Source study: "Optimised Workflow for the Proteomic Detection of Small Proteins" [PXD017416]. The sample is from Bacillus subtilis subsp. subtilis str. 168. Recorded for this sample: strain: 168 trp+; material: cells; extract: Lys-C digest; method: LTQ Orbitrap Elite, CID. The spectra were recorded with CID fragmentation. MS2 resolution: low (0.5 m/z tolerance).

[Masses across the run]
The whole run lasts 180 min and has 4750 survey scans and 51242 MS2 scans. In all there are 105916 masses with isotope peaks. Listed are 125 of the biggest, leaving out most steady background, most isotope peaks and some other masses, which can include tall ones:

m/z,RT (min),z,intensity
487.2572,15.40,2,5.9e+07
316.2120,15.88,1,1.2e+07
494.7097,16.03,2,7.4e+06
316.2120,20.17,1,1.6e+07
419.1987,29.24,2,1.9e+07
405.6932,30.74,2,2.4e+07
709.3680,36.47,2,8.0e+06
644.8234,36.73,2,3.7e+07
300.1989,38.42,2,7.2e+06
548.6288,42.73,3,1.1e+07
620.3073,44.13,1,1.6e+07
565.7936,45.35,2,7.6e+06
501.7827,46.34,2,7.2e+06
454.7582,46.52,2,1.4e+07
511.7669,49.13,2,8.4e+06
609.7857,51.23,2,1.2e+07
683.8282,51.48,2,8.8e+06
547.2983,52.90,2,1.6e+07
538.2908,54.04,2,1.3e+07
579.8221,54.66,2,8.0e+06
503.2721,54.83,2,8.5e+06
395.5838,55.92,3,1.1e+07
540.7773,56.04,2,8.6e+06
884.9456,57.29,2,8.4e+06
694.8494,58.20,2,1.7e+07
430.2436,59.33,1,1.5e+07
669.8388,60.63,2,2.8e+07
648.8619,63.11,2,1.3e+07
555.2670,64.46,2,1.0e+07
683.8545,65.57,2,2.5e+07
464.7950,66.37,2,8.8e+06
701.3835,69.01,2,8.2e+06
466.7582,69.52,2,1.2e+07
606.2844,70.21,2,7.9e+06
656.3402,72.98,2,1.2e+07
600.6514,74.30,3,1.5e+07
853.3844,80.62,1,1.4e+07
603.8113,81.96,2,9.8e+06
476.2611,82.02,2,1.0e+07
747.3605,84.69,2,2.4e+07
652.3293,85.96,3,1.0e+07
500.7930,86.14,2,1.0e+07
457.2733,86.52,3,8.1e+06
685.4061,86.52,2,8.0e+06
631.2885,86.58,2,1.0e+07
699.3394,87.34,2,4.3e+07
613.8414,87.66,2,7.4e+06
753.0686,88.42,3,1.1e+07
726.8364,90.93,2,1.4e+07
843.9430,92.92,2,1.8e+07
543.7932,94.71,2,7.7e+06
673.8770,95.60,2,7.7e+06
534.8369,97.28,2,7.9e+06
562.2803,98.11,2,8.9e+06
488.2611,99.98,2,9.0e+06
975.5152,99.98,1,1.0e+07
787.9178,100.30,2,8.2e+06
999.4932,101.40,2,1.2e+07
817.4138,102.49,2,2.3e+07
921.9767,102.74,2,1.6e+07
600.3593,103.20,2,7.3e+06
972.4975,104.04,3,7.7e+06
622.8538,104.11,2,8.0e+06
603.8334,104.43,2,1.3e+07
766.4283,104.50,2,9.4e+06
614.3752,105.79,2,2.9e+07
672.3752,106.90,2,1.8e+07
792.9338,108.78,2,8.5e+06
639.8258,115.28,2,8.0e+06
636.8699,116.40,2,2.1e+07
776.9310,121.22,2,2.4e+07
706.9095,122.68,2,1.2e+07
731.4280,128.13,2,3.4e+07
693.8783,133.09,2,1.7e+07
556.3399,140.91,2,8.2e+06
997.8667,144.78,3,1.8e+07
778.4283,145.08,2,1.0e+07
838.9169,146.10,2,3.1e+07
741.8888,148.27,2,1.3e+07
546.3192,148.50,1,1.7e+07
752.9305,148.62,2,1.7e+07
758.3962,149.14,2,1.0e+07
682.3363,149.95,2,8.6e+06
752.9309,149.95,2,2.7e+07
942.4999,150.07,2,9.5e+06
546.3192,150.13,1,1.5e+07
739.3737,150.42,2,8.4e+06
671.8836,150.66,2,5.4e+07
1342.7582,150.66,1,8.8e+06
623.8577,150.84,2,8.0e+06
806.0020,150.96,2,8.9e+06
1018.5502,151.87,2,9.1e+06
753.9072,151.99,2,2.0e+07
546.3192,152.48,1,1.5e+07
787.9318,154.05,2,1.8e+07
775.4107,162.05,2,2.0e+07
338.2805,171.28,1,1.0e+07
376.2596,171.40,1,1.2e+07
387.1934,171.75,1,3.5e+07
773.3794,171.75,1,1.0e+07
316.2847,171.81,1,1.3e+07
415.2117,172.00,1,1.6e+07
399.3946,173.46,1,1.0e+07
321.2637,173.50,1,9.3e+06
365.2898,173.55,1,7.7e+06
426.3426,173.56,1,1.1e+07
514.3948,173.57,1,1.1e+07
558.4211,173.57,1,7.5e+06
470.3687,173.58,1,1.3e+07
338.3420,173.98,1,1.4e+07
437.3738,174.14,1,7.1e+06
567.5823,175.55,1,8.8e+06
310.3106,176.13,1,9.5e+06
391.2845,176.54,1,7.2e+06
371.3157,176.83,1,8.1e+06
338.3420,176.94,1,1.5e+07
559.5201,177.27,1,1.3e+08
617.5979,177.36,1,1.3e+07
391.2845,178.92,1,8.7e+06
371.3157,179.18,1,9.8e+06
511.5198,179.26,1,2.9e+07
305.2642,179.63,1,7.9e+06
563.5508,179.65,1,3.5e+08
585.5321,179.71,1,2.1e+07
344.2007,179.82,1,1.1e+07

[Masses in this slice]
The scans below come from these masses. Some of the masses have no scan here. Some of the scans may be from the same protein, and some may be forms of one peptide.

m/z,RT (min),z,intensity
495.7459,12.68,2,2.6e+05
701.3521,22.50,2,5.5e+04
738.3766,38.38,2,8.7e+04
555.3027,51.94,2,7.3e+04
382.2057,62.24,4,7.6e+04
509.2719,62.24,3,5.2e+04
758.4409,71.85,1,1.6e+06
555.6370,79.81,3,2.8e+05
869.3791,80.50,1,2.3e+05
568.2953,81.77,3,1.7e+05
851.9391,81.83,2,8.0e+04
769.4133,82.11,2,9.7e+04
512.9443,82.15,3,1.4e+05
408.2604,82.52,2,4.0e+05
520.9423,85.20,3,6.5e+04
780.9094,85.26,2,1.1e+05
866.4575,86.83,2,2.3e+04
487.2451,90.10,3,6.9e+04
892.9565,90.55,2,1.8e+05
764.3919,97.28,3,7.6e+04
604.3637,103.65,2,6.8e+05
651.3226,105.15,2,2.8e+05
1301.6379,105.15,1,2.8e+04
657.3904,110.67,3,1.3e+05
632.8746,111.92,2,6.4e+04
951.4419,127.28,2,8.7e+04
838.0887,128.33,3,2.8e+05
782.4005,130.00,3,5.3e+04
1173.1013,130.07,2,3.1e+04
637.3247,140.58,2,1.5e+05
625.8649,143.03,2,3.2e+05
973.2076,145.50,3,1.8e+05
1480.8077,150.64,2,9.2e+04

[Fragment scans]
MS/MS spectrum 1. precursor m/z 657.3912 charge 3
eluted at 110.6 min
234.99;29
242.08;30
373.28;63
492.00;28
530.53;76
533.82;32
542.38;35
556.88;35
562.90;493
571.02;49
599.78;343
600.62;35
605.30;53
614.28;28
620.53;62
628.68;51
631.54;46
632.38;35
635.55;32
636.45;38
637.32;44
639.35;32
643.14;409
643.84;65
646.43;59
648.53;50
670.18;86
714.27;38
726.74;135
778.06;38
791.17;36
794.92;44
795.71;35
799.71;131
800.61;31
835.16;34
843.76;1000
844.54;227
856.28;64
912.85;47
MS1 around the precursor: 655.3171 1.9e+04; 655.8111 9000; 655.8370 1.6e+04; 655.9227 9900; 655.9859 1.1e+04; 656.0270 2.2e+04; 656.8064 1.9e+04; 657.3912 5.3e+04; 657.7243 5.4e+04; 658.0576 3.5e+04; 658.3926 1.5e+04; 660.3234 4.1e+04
Peptide candidates:
1. [Carbamyl]-IQPHLVVGTPGRIADLIK - 0.80
Source protein: DEAD-box ATP-dependent RNA helicase CshB (cshB, P54475), if the peptide is right
Assignments: {"373.28": "y(3)", "492.00": "y(9)^2", "562.90": "y(16)^3 or b(11)-H2O^2", "614.28": "b(5)-H2O", "620.53": "y(12)^2", "670.18": "y(13)^2", "726.74": "y(14)^2", "794.92": "y(15)^2", "799.71": "b(15)^2", "843.76": "y(16)^2"}

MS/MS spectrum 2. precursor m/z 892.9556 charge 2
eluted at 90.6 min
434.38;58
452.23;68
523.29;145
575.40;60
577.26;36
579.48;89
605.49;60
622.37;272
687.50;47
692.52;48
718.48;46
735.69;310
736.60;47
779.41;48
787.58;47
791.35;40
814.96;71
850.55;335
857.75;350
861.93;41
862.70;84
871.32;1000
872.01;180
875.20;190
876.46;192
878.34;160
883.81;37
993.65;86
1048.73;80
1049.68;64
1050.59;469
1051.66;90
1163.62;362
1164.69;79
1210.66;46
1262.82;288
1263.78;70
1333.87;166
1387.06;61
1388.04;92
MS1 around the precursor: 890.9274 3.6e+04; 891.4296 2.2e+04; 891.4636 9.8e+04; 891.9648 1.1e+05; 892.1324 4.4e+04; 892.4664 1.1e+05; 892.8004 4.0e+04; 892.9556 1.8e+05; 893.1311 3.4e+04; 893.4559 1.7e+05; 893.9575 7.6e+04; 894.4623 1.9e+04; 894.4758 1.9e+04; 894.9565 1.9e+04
Peptide candidates:
1. [Carbamyl]-IASHAVIGDSTDESVLK - 0.85
Source protein: Ktr system potassium uptake protein C (ktrC, P39760)
Assignments: {"434.38": "b(4)-H2O", "452.23": "b(4)", "523.29": "b(5)", "575.40": "y(5)", "622.37": "b(6)", "718.48": "b(7)-NH3", "735.69": "b(7) or y(14)^2", "779.41": "y(15)^2", "791.35": "y(7)", "814.96": "y(16)^2", "878.34": "y(8)", "993.65": "y(9)", "1050.59": "y(10)", "1051.66": "y(10) iso1", "1163.62": "y(11)", "1164.69": "y(11) iso1", "1210.66": "b(12)", "1262.82": "y(12)", "1263.78": "y(12) iso1", "1333.87": "y(13)"}

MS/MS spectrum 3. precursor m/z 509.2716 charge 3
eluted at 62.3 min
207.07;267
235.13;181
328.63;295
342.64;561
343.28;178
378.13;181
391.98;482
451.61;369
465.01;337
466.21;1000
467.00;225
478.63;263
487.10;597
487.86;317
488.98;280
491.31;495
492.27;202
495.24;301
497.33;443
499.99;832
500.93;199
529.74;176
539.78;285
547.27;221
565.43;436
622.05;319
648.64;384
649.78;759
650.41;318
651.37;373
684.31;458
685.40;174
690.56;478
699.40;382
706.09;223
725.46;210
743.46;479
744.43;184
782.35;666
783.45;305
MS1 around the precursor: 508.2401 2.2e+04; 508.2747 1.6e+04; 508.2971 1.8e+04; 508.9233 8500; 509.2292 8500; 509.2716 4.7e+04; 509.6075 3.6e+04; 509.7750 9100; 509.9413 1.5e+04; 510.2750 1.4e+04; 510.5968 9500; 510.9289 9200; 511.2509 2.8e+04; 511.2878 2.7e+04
Peptide candidates:
1. [Carbamyl]-ERFAHVFQAIHK - 0.60
Source protein: Probable cytosol aminopeptidase (pepA, O32106), if the peptide is right
Assignments: {"466.21": "b(7)^2", "529.74": "b(8)^2", "547.27": "b(4)", "565.43": "b(9)^2", "622.05": "b(10)^2", "684.31": "b(5)", "685.40": "b(5) iso1", "690.56": "b(11)^2", "743.46": "y(6)", "744.43": "y(6) iso1"}

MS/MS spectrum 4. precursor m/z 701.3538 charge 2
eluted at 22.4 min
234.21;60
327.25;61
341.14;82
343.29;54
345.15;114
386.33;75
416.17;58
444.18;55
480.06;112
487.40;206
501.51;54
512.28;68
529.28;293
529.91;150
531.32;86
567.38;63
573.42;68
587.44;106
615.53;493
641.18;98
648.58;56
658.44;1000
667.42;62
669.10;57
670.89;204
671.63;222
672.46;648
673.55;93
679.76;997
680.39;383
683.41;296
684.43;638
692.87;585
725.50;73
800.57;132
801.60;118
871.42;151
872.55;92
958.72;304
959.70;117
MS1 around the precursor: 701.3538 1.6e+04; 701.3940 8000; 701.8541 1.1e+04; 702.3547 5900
Peptide candidates:
1. [Carbamyl]-EGDVSAKPNQVSK - 0.80
Source protein: Probable cytosol aminopeptidase (pepA, O32106), if the peptide is right
Assignments: {"234.21": "y(2)", "327.25": "b(3)-H2O", "345.15": "b(3)", "416.17": "a(4)", "444.18": "b(4)", "480.06": "y(9)^2", "529.28": "y(10)^2", "531.32": "b(5)", "615.53": "y(12)^2", "672.46": "y(6)", "673.55": "y(6) iso1", "800.57": "y(7)", "958.72": "y(9)", "959.70": "y(9) iso1"}

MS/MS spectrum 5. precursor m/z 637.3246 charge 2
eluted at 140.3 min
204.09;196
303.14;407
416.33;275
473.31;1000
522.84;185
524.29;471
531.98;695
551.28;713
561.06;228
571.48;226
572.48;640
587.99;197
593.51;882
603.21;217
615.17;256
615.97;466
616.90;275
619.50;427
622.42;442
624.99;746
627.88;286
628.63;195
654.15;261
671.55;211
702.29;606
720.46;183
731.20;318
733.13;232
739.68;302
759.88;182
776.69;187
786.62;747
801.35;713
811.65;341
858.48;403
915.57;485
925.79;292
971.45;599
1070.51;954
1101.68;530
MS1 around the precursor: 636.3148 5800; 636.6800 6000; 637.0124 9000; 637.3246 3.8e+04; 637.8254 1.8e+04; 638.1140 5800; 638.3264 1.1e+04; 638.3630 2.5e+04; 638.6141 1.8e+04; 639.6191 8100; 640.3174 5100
Peptide candidates:
1. [Carbamyl]-EWEDVVGLVGK - 0.90
Source protein: Probable cytosol aminopeptidase (pepA, O32106)
Assignments: {"204.09": "y(2)", "303.14": "y(3)", "416.33": "y(4)", "473.31": "y(5)", "551.28": "y(10)^2", "572.48": "y(6)", "603.21": "b(4)", "628.63": "p-H2O^2", "671.55": "y(7)", "702.29": "b(5)", "786.62": "y(8)", "801.35": "b(6)", "858.48": "b(7)", "915.57": "y(9)", "971.45": "b(8)", "1070.51": "b(9)", "1101.68": "y(10)"}

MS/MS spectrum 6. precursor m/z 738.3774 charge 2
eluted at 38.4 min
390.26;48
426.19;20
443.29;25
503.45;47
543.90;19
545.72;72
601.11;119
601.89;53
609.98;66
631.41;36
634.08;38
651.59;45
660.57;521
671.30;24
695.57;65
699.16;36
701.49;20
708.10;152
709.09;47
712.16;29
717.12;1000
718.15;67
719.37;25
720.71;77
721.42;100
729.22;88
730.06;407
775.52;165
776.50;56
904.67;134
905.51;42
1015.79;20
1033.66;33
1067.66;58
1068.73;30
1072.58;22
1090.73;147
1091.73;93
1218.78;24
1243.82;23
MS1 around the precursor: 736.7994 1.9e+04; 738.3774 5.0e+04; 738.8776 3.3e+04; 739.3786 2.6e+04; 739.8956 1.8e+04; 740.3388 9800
Peptide candidates:
1. [Carbamyl]-ITQGEEGSQIRSK - 0.85
Source protein: DEAD-box ATP-dependent RNA helicase CshB (cshB, P54475)
Assignments: {"390.26": "y(3)", "426.19": "b(4)-NH3", "443.29": "b(4)", "503.45": "y(4)", "601.11": "y(11)-H2O^2", "609.98": "y(11)^2", "631.41": "y(5)", "660.57": "y(12)^2", "729.22": "p-H2O^2", "775.52": "y(7)", "776.50": "y(7) iso1", "904.67": "y(8)", "905.51": "y(8) iso1", "1033.66": "y(9)", "1072.58": "y(10)-H2O", "1090.73": "y(10)", "1091.73": "y(10) iso1", "1218.78": "y(11)"}

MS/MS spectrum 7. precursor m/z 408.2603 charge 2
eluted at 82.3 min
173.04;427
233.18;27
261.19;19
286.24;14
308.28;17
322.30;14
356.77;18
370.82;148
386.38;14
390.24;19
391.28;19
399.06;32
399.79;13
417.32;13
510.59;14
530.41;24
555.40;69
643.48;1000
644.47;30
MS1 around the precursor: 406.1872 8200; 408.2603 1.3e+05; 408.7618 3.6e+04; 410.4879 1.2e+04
Peptide candidates:
1. TALLNRK - 0.85
Source protein: YolD-like family protein (J5227_02560, A0A8I2B7I5)
Assignments: {"173.04": "b(2)", "417.32": "y(3)", "530.41": "y(4)", "643.48": "y(5)", "644.47": "y(5) iso1"}

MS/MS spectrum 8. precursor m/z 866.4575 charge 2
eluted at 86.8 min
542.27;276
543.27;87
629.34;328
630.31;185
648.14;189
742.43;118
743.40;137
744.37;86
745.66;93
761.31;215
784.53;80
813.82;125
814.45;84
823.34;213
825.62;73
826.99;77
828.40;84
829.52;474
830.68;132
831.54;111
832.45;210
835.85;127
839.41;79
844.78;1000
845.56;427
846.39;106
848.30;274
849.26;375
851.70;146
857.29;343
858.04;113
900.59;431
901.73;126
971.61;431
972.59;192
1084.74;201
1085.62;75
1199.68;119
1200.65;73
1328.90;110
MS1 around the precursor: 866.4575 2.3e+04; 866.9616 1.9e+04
Peptide candidates:
1. [Carbamyl]-GTTTEDIAASISPGLKK - 0.35
Source protein: Threonine--tRNA ligase 1 (thrS, P18255), if the peptide is right
Assignments: {"542.27": "y(5)", "543.27": "y(5) iso1", "629.34": "y(6)", "648.14": "b(6)", "742.43": "y(7)", "743.40": "b(7)-H2O", "744.37": "b(7)-H2O iso1", "761.31": "b(7)", "784.53": "b(16)-H2O^2", "829.52": "y(8)", "830.68": "y(8) iso1", "832.45": "b(8)", "857.29": "p-H2O^2", "900.59": "y(9)", "901.73": "y(9) iso1", "971.61": "y(10)", "972.59": "y(10) iso1", "1084.74": "y(11)", "1199.68": "y(12)", "1200.65": "y(12) iso1"}

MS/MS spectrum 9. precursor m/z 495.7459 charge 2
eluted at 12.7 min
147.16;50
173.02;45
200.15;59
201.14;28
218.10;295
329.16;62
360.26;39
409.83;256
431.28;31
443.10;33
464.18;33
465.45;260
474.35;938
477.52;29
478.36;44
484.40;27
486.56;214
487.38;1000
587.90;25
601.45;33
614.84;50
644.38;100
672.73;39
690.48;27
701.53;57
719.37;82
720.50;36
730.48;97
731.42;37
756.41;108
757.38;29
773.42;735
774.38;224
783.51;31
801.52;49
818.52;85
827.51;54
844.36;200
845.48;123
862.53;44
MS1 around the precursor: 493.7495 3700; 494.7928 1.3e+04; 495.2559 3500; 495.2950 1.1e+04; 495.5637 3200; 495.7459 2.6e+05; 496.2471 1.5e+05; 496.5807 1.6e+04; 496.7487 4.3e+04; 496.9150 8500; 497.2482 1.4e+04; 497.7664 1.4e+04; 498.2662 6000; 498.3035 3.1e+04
Peptide candidates:
1. [Carbamyl]-EVSREEAK - 0.90
Source protein: Threonine--tRNA ligase 1 (thrS, P18255)
Assignments: {"147.16": "y(1)", "173.02": "b(1)", "200.15": "y(2)-H2O", "218.10": "y(2)", "329.16": "y(3)-H2O", "360.26": "y(6)^2", "409.83": "y(7)^2", "486.56": "p-H2O^2", "644.38": "b(5)", "719.37": "y(6)", "720.50": "y(6) iso1", "756.41": "b(6)-NH3", "757.38": "b(6)-NH3 iso1", "773.42": "b(6)", "774.38": "b(6) iso1", "801.52": "y(7)-NH3", "818.52": "y(7)", "827.51": "b(7)-NH3", "844.36": "b(7)", "845.48": "b(7) iso1"}

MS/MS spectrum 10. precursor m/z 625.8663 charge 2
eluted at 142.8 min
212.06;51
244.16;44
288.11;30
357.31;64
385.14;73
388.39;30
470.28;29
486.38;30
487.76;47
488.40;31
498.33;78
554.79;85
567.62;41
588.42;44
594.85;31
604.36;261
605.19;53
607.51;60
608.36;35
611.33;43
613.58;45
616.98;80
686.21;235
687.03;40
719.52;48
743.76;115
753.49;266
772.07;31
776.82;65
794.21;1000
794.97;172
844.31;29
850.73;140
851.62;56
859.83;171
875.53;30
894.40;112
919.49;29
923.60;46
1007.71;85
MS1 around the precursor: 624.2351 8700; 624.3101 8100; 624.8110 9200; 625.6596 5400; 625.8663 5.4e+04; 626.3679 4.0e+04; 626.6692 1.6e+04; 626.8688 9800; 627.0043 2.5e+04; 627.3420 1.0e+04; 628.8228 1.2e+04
Peptide candidates:
1. [Carbamyl]-VGQGLPLWLPK - 0.90
Source protein: Threonine--tRNA ligase 1 (thrS, P18255)
Assignments: {"244.16": "y(2)", "385.14": "b(4)", "470.28": "a(5)", "498.33": "b(5)", "554.79": "y(10)^2", "616.98": "p-H2O^2", "753.49": "y(6)", "894.40": "b(8)", "923.60": "y(8)", "1007.71": "b(9)"}

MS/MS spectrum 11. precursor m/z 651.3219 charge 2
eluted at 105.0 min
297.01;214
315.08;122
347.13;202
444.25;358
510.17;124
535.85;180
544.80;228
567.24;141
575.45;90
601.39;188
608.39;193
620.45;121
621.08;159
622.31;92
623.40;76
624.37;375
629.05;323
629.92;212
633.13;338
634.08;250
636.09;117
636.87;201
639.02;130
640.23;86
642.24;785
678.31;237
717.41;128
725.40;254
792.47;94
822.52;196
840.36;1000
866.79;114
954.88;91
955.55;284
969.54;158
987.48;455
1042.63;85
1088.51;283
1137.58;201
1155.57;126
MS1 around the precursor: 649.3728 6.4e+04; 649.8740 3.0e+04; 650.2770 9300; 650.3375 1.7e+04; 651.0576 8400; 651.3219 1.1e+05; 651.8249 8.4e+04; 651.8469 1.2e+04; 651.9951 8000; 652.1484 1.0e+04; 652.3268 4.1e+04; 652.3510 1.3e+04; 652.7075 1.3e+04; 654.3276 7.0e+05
Peptide candidates:
1. [Carbamyl]-GITFDTGGYSIK - 0.85
Source protein: Probable cytosol aminopeptidase (pepA, O32106)
Assignments: {"315.08": "b(3)", "347.13": "y(3)", "444.25": "b(4)-H2O", "510.17": "y(4)", "544.80": "y(10)^2", "567.24": "y(5)", "601.39": "y(11)^2", "624.37": "y(6)", "642.24": "p-H2O^2", "678.31": "b(6)", "717.41": "b(7)-H2O", "725.40": "y(7)", "792.47": "b(8)", "840.36": "y(8)", "955.55": "b(9)", "987.48": "y(9)", "1088.51": "y(10)", "1137.58": "b(11)-H2O", "1155.57": "b(11)"}

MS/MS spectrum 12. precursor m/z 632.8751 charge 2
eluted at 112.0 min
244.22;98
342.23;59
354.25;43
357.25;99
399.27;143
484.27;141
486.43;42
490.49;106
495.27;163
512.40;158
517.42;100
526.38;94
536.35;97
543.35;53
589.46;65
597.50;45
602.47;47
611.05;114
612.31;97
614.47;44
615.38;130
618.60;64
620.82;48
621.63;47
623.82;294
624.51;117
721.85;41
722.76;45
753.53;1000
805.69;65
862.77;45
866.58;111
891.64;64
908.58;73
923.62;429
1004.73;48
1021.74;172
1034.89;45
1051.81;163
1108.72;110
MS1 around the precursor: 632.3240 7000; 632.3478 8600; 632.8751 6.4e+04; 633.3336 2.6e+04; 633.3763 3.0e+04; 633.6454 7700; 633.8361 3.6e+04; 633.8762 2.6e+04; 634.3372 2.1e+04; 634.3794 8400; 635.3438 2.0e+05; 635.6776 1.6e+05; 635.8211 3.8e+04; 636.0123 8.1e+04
Against scan 10, this peptide measures about 14.02 Da heavier. Shared peaks include that scan's y(2), y(6) and y(8). Moved by the same mass: that scan's b(4) to 399.27, b(5) to 512.40, b(8) to 908.58, b(9) to 1021.74.
Peptide candidates:
1. [Carbamidomethyl]-VGQGLPLWLPK - 0.80
Source protein: Threonine--tRNA ligase 1 (thrS, P18255), if the peptide is right
Assignments: {"244.22": "y(2)", "342.23": "b(3)", "357.25": "y(3)", "399.27": "b(4)", "495.27": "b(5)-NH3", "512.40": "b(5)", "526.38": "y(4)-NH3 or y(9)^2", "543.35": "y(4)", "623.82": "p-H2O^2", "753.53": "y(6)", "866.58": "y(7)", "891.64": "b(8)-NH3", "908.58": "b(8)", "923.62": "y(8)", "1004.73": "b(9)-NH3", "1021.74": "b(9)", "1051.81": "y(9)", "1108.72": "y(10)"}

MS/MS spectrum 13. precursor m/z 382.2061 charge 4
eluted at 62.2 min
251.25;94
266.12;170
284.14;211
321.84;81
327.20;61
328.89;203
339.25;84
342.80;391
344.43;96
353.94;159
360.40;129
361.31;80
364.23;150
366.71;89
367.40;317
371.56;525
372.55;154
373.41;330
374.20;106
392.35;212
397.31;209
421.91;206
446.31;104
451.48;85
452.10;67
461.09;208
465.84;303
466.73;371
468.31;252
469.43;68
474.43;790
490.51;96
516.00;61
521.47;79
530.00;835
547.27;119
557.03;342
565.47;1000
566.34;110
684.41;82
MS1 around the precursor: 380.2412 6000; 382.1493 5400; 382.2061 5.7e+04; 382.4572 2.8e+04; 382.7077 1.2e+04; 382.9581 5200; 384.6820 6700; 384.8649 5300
Peptide candidates:
1. [Carbamyl]-ERFAHVFQAIHK - 0.65
Source protein: Probable cytosol aminopeptidase (pepA, O32106), if the peptide is right
Assignments: {"266.12": "y(2)-H2O", "284.14": "y(2)", "327.20": "y(8)^3", "342.80": "b(5)^2", "392.35": "b(6)^2", "397.31": "y(3)", "421.91": "y(7)^2", "452.10": "y(11)^3", "465.84": "b(7)^2", "468.31": "y(4)", "469.43": "y(4) iso1", "490.51": "y(8)^2", "530.00": "b(8)^2", "547.27": "b(4)", "565.47": "b(9)^2", "684.41": "b(5)"}

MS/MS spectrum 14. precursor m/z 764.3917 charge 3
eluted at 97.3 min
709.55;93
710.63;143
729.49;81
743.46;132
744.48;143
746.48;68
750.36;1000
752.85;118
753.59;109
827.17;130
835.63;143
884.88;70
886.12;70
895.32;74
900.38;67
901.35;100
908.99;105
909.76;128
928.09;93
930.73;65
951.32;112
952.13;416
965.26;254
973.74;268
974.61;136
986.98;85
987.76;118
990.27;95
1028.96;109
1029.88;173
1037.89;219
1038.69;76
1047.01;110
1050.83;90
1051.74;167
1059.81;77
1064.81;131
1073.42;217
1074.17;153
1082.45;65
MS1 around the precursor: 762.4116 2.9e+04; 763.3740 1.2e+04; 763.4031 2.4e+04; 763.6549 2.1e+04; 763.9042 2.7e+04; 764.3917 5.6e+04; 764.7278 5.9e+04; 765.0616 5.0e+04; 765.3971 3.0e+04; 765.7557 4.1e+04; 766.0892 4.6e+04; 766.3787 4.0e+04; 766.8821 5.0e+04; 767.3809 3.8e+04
Peptide candidates:
1. [Carbamyl]-RIYFVGLGREANYSFEQAK - 0.55
Source protein: Probable cytosol aminopeptidase (pepA, O32106), if the peptide is right
Assignments: {"710.63": "b(12)^2", "835.63": "b(14)^2", "973.74": "b(16)^2", "990.27": "y(17)^2"}

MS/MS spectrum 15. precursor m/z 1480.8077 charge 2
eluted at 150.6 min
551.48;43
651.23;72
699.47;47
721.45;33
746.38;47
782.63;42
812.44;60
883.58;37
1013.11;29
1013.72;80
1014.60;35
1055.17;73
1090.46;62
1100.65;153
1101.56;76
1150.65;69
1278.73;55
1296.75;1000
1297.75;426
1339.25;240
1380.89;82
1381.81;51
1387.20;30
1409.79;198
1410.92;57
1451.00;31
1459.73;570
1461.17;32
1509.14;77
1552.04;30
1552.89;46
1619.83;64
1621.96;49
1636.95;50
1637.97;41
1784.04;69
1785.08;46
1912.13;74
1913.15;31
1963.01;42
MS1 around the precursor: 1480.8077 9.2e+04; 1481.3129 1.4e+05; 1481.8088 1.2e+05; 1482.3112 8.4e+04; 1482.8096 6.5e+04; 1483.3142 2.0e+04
Peptide candidates:
1. [Carbamyl]-GALPTWLAPVQFQVIPVSPAVHLDYAK - 0.35
Source protein: Threonine--tRNA ligase 1 (thrS, P18255), if the peptide is right
Assignments: {"746.38": "y(6)", "782.63": "b(7)", "883.58": "y(16)-H2O^2", "1013.72": "y(9)", "1014.60": "y(9) iso1", "1100.65": "y(10)", "1101.56": "y(10) iso1", "1278.73": "y(12)-H2O", "1296.75": "y(12)", "1297.75": "y(12) iso1", "1409.79": "y(13)", "1410.92": "y(13) iso1", "1552.04": "b(14)", "1784.04": "y(16)", "1785.08": "y(16) iso1", "1912.13": "y(17)", "1913.15": "y(17) iso1"}

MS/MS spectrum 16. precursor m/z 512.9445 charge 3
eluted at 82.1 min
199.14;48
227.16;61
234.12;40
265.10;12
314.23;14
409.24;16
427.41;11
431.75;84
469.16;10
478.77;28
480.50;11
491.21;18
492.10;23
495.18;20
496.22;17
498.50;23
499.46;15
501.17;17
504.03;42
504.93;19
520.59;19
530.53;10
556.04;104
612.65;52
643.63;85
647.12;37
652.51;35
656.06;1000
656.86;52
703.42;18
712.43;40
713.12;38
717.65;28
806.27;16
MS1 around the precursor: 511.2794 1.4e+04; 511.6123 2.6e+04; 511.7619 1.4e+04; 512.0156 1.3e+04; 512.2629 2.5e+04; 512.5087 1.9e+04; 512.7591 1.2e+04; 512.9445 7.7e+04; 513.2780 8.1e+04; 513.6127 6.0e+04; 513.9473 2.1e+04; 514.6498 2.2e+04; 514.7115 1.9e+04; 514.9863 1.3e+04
Peptide candidates:
1. LLSLAGAYWRGDSK - 0.99
Source protein: Threonine--tRNA ligase 1 (thrS, P18255)
Assignments: {"199.14": "a(2)", "227.16": "b(2)", "234.12": "y(2)", "431.75": "y(12)-H2O^3", "492.10": "y(8)^2", "498.50": "b(5)", "556.04": "y(10)^2", "612.65": "y(11)^2", "643.63": "b(12)-H2O^2", "652.51": "b(12)^2", "656.06": "y(12)^2", "712.43": "y(13)^2"}

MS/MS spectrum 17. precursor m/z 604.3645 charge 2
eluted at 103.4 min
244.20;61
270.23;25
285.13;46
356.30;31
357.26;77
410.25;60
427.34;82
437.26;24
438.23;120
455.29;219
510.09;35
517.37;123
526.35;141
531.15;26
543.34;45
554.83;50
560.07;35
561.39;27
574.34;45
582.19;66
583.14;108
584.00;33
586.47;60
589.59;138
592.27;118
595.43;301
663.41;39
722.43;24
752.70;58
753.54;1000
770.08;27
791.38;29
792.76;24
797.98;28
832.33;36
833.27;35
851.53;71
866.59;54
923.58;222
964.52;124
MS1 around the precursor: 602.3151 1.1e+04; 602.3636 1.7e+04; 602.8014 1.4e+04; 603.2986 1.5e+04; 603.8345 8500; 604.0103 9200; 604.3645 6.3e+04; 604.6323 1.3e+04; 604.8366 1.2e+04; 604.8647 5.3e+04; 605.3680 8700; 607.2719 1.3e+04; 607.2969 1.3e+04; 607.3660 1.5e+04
Against scan 10, this peptide measures about 43.00 Da lighter. Shared peaks include that scan's y(2), y(6), y(8) and y(10)^2. Shifted by that mass: scan 10's b(5) to 455.29, b(8) to 851.53, b(9) to 964.52.
Peptide candidates:
1. VGQGLPLWLPK - 0.99
Source protein: Threonine--tRNA ligase 1 (thrS, P18255)
Assignments: {"244.20": "y(2)", "285.13": "b(3)", "357.26": "y(3)", "427.34": "a(5)", "437.26": "b(5)-H2O", "438.23": "b(5)-NH3", "455.29": "b(5)", "526.35": "y(4)-NH3 or y(9)^2", "543.34": "y(4)", "554.83": "y(10)^2", "595.43": "p-H2O^2", "753.54": "y(6)", "851.53": "b(8)", "866.59": "y(7)", "923.58": "y(8)", "964.52": "b(9)"}

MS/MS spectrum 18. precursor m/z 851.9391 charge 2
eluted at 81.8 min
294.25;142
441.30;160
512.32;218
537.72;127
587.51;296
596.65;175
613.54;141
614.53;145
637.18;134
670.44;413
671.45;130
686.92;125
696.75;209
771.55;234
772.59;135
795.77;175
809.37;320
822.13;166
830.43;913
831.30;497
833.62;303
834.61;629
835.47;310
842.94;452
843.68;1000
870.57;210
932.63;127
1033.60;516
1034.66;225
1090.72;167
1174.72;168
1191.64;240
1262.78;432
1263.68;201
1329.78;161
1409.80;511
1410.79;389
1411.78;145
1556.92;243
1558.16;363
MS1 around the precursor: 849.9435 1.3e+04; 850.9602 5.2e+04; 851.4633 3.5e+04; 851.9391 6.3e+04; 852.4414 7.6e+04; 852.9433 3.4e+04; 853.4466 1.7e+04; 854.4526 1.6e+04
Peptide candidates:
1. NQMLQRVYGTAFFK - 0.99
Source protein: Threonine--tRNA ligase 1 (thrS, P18255)
Assignments: {"294.25": "y(2)", "441.30": "y(3)", "512.32": "y(4)", "587.51": "a(5) or b(10)-H2O^2", "613.54": "y(5)", "670.44": "y(6)", "671.45": "y(6) iso1", "771.55": "b(6)", "772.59": "b(6) iso1", "833.62": "y(7)", "842.94": "p-H2O^2", "870.57": "b(7)", "932.63": "y(8)", "1033.60": "b(8)", "1034.66": "b(8) iso1", "1090.72": "b(9)", "1174.72": "b(10)-NH3", "1191.64": "b(10)", "1262.78": "b(11)", "1263.68": "b(11) iso1", "1329.78": "y(11)", "1409.80": "b(12)", "1410.79": "b(12) iso1", "1556.92": "b(13)"}

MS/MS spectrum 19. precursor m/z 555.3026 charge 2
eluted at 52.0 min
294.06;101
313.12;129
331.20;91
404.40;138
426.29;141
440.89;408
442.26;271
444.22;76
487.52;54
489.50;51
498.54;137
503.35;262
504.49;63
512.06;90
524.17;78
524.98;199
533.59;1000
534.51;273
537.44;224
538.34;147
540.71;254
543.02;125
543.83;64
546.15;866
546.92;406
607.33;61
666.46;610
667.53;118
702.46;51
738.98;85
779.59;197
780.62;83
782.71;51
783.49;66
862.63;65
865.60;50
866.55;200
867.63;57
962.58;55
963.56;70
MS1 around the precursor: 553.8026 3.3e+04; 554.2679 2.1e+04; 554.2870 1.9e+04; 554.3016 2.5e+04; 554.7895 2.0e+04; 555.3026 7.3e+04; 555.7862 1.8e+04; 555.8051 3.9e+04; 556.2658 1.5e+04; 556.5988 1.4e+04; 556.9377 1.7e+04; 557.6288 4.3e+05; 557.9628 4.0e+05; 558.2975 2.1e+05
Peptide candidates:
1. [Carbamyl]-ADTLYVRTK - 0.85
Source protein: Uncharacterized protein YabN (yabN, P37556)
Assignments: {"313.12": "b(3)-H2O", "331.20": "b(3)", "404.40": "y(3)", "426.29": "b(4)-H2O", "440.89": "y(7)^2", "444.22": "b(4)", "489.50": "y(8)-H2O^2", "498.54": "y(8)^2", "503.35": "y(4)", "504.49": "y(4) iso1", "546.15": "p-H2O^2", "607.33": "b(5)", "666.46": "y(5)", "667.53": "y(5) iso1", "779.59": "y(6)", "780.62": "y(6) iso1", "963.56": "b(8)"}

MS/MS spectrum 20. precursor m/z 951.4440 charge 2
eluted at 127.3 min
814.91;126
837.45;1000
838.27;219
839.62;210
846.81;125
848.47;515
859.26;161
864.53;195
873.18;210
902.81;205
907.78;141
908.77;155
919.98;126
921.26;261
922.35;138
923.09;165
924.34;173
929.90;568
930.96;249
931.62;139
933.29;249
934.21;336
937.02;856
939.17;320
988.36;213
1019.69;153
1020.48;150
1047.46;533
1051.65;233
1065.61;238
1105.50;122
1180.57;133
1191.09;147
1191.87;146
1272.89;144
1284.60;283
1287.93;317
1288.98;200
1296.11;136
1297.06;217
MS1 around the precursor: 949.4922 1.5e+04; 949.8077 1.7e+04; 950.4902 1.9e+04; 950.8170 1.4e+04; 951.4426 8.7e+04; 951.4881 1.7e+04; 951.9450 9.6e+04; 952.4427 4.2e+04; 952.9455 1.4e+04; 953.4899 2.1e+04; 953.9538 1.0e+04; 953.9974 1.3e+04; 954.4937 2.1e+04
Peptide candidates:
1. [Carbamyl]-YGEQNSETISLDEFVK - 0.35
Source protein: Threonine--tRNA ligase 1 (thrS, P18255), if the peptide is right
Assignments: {"837.45": "y(7)", "838.27": "y(7) iso1", "848.47": "y(15)^2", "1047.46": "b(9)-H2O", "1051.65": "y(9)", "1065.61": "b(9)", "1180.57": "y(10)"}

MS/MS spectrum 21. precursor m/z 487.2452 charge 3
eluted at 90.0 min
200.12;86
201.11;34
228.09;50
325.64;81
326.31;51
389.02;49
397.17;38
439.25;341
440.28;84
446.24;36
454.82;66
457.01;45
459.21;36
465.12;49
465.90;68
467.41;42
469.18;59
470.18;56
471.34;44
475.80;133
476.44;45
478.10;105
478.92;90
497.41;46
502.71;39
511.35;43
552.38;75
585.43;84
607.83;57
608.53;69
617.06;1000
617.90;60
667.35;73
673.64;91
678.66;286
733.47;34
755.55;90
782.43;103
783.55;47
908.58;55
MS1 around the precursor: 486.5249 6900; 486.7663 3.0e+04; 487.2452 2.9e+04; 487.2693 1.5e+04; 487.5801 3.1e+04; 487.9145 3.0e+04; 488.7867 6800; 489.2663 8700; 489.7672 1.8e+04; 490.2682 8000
Peptide candidates:
1. NIRFFDDIYEK - 0.99
Source protein: Uncharacterized protein YabN (yabN, P37556)
Assignments: {"200.12": "a(2)", "228.09": "b(2)", "325.64": "y(5)-NH3^2 or y(5)-H2O^2", "397.17": "b(6)^2", "439.25": "y(3)", "440.28": "y(3) iso1", "454.82": "b(7)^2", "511.35": "b(8)^2", "552.38": "y(4)", "617.06": "y(9)^2", "667.35": "y(5)", "673.64": "y(10)^2", "782.43": "y(6)", "783.55": "y(6) iso1", "908.58": "b(7)"}

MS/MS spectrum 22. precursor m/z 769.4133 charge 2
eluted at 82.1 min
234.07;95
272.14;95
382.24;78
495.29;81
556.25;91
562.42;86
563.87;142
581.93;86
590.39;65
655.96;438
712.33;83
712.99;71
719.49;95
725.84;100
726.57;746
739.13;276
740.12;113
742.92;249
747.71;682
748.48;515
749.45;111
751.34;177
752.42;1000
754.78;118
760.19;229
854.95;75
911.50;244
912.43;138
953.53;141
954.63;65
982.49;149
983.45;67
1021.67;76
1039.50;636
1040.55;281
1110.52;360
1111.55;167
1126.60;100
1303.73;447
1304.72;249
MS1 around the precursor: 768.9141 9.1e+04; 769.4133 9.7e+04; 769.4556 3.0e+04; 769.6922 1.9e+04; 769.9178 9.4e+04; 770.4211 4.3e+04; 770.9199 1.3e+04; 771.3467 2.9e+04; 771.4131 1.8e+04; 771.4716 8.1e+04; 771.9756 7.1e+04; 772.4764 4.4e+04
Peptide candidates:
1. LLSLAGAYWRGDSK via the M+1 peak - 0.99
Source protein: Threonine--tRNA ligase 1 (thrS, P18255)
Assignments: {"234.07": "y(2)", "556.25": "y(10)^2", "562.42": "y(5)", "655.96": "y(12)^2", "712.33": "y(13)^2", "760.19": "p-H2O^2", "911.50": "y(7)", "912.43": "y(7) iso1", "982.49": "y(8)", "983.45": "y(8) iso1", "1021.67": "y(9)-H2O", "1039.50": "y(9)", "1040.55": "y(9) iso1", "1110.52": "y(10)", "1111.55": "y(10) iso1", "1303.73": "b(12)", "1304.72": "b(12) iso1"}

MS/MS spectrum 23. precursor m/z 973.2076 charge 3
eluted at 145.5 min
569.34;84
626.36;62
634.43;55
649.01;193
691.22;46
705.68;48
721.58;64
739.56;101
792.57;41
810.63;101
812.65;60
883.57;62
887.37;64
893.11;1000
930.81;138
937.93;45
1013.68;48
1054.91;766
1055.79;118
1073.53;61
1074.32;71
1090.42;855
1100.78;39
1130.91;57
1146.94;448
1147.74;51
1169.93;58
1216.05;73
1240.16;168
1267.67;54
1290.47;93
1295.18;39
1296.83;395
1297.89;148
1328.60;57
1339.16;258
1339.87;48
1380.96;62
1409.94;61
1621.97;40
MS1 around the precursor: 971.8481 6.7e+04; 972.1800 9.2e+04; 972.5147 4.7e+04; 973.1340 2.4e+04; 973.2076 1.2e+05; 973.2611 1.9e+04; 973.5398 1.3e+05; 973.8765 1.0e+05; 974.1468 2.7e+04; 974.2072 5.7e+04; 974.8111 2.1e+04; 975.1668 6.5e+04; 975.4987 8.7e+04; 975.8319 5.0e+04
Peptide candidates:
1. GALPTWLAPVQFQVIPVSPAVHLDYAK - 0.90
Source protein: Threonine--tRNA ligase 1 (thrS, P18255)
Assignments: {"626.36": "b(6)", "649.01": "y(12)^2", "721.58": "b(7)-H2O", "739.56": "b(7)", "792.57": "b(8)-H2O", "810.63": "b(8)", "883.57": "y(16)-H2O^2", "930.81": "y(25)^3", "1013.68": "y(9)", "1054.91": "y(19)^2", "1090.42": "y(20)^2", "1100.78": "y(10)", "1146.94": "y(21)^2", "1240.16": "y(22)^2", "1290.47": "y(23)^2", "1296.83": "y(12)", "1297.89": "y(12) iso1", "1339.16": "y(24)^2", "1621.97": "b(15)"}

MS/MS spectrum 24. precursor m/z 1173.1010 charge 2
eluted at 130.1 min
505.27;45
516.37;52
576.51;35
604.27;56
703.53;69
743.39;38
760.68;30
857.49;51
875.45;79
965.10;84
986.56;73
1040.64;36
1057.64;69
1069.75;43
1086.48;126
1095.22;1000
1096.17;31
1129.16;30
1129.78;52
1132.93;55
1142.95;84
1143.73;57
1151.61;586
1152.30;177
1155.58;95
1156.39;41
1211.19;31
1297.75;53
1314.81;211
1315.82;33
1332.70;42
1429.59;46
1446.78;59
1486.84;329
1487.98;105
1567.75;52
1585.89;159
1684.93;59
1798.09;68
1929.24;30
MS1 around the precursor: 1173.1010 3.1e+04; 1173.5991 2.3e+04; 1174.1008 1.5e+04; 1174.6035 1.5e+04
Peptide candidates:
1. [Carbamyl]-IPYMLVVGDQEAENGAVNVRK - 0.85
Source protein: Threonine--tRNA ligase 1 (thrS, P18255)
Assignments: {"516.37": "y(4)", "760.68": "b(6)", "857.49": "y(8)", "965.10": "y(18)^2", "986.56": "y(9)", "1040.64": "y(10)-NH3", "1057.64": "y(10)", "1086.48": "y(20)-H2O^2 or y(20)-NH3^2", "1095.22": "y(20)^2", "1297.75": "y(12)-NH3", "1314.81": "y(12)", "1315.82": "y(12) iso1", "1486.84": "y(14)", "1487.98": "y(14) iso1", "1567.75": "y(15)-H2O", "1585.89": "y(15)", "1684.93": "y(16)", "1798.09": "y(17)"}

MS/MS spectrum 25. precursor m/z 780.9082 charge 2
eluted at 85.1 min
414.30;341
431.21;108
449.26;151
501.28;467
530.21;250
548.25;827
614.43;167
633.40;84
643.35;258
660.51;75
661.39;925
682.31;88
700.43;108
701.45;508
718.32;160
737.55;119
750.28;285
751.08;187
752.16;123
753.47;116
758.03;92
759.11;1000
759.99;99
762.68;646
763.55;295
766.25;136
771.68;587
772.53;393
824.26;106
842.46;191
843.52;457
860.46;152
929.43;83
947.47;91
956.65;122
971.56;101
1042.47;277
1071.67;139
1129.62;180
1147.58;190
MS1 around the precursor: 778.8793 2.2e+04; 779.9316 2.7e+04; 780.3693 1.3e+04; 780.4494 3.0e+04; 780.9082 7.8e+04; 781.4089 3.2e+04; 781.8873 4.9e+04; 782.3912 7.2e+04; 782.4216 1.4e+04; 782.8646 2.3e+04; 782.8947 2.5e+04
Peptide candidates:
1. GTTTEDIAASISPGLK - 0.99
Source protein: Threonine--tRNA ligase 1 (thrS, P18255)
Assignments: {"414.30": "y(4)", "501.28": "y(5)", "614.43": "y(6)", "700.43": "b(7)-H2O", "701.45": "y(7)", "718.32": "b(7)", "771.68": "p-H2O^2", "772.53": "y(8)", "842.46": "b(9)-H2O", "843.52": "y(9)", "860.46": "b(9)", "929.43": "b(10)-H2O", "947.47": "b(10)", "956.65": "y(10)", "1042.47": "b(11)-H2O", "1071.67": "y(11)", "1129.62": "b(12)-H2O", "1147.58": "b(12)"}

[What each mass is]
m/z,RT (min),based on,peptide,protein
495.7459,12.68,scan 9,[Carbamyl]-EVSREEAK,thrS
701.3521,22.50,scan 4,[Carbamyl]-EGDVSAKPNQVSK (uncertain),"pepA, if the peptide is right"
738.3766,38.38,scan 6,[Carbamyl]-ITQGEEGSQIRSK,cshB
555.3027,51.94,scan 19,[Carbamyl]-ADTLYVRTK,yabN
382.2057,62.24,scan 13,[Carbamyl]-ERFAHVFQAIHK (uncertain),"pepA, if the peptide is right"
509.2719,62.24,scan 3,[Carbamyl]-ERFAHVFQAIHK (uncertain),"pepA, if the peptide is right"
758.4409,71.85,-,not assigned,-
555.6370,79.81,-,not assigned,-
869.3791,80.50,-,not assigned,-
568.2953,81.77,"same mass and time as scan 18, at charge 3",NQMLQRVYGTAFFK,thrS
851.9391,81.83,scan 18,NQMLQRVYGTAFFK,thrS
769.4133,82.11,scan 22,LLSLAGAYWRGDSK via the M+1 peak,thrS
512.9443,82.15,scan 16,LLSLAGAYWRGDSK,thrS
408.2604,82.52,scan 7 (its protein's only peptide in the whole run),TALLNRK,YolD-like family protein (A0A8I2B7I5) (rests on one peptide)
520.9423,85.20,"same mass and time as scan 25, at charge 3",GTTTEDIAASISPGLK,thrS
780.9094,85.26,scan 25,GTTTEDIAASISPGLK,thrS
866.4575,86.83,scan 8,[Carbamyl]-GTTTEDIAASISPGLKK (only a guess),"thrS, if the peptide is right"
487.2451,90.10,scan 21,NIRFFDDIYEK,yabN
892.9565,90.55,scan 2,[Carbamyl]-IASHAVIGDSTDESVLK,ktrC
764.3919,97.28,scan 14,[Carbamyl]-RIYFVGLGREANYSFEQAK (uncertain),"pepA, if the peptide is right"
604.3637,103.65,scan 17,VGQGLPLWLPK,thrS
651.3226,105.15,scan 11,[Carbamyl]-GITFDTGGYSIK,pepA
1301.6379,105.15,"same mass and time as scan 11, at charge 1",[Carbamyl]-GITFDTGGYSIK,pepA
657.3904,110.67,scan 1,[Carbamyl]-IQPHLVVGTPGRIADLIK (uncertain),"cshB, if the peptide is right"
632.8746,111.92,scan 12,[Carbamidomethyl]-VGQGLPLWLPK (uncertain),"thrS, if the peptide is right"
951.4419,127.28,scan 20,[Carbamyl]-YGEQNSETISLDEFVK (only a guess),"thrS, if the peptide is right"
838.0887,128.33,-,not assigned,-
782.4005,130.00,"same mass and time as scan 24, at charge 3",[Carbamyl]-IPYMLVVGDQEAENGAVNVRK,thrS
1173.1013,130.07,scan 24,[Carbamyl]-IPYMLVVGDQEAENGAVNVRK,thrS
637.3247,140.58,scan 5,[Carbamyl]-EWEDVVGLVGK,pepA
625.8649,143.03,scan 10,[Carbamyl]-VGQGLPLWLPK,thrS
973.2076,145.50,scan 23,GALPTWLAPVQFQVIPVSPAVHLDYAK,thrS
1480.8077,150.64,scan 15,[Carbamyl]-GALPTWLAPVQFQVIPVSPAVHLDYAK (only a guess),"thrS, if the peptide is right"

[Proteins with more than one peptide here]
- Scans 5 and 11: 2 peptides of Probable cytosol aminopeptidase (pepA, O32106). These scans cover residues 251-273 of its 500 residues. Scans 3, 4, 13 and 14 may belong here too.
- Scans 9, 10, 16, 17, 18, 22, 23, 24 and 25: 7 peptides of Threonine--tRNA ligase 1 (thrS, P18255). These scans cover residues 20-35, 141-148, 200-227, 262-272, 539-565 and 599-619 of its 643 residues. Scans 8, 12, 15 and 20 may belong here too.
- Scans 19 and 21: 2 peptides of Uncharacterized protein YabN (yabN, P37556). These scans cover residues 29-37 and 51-61 of its 489 residues.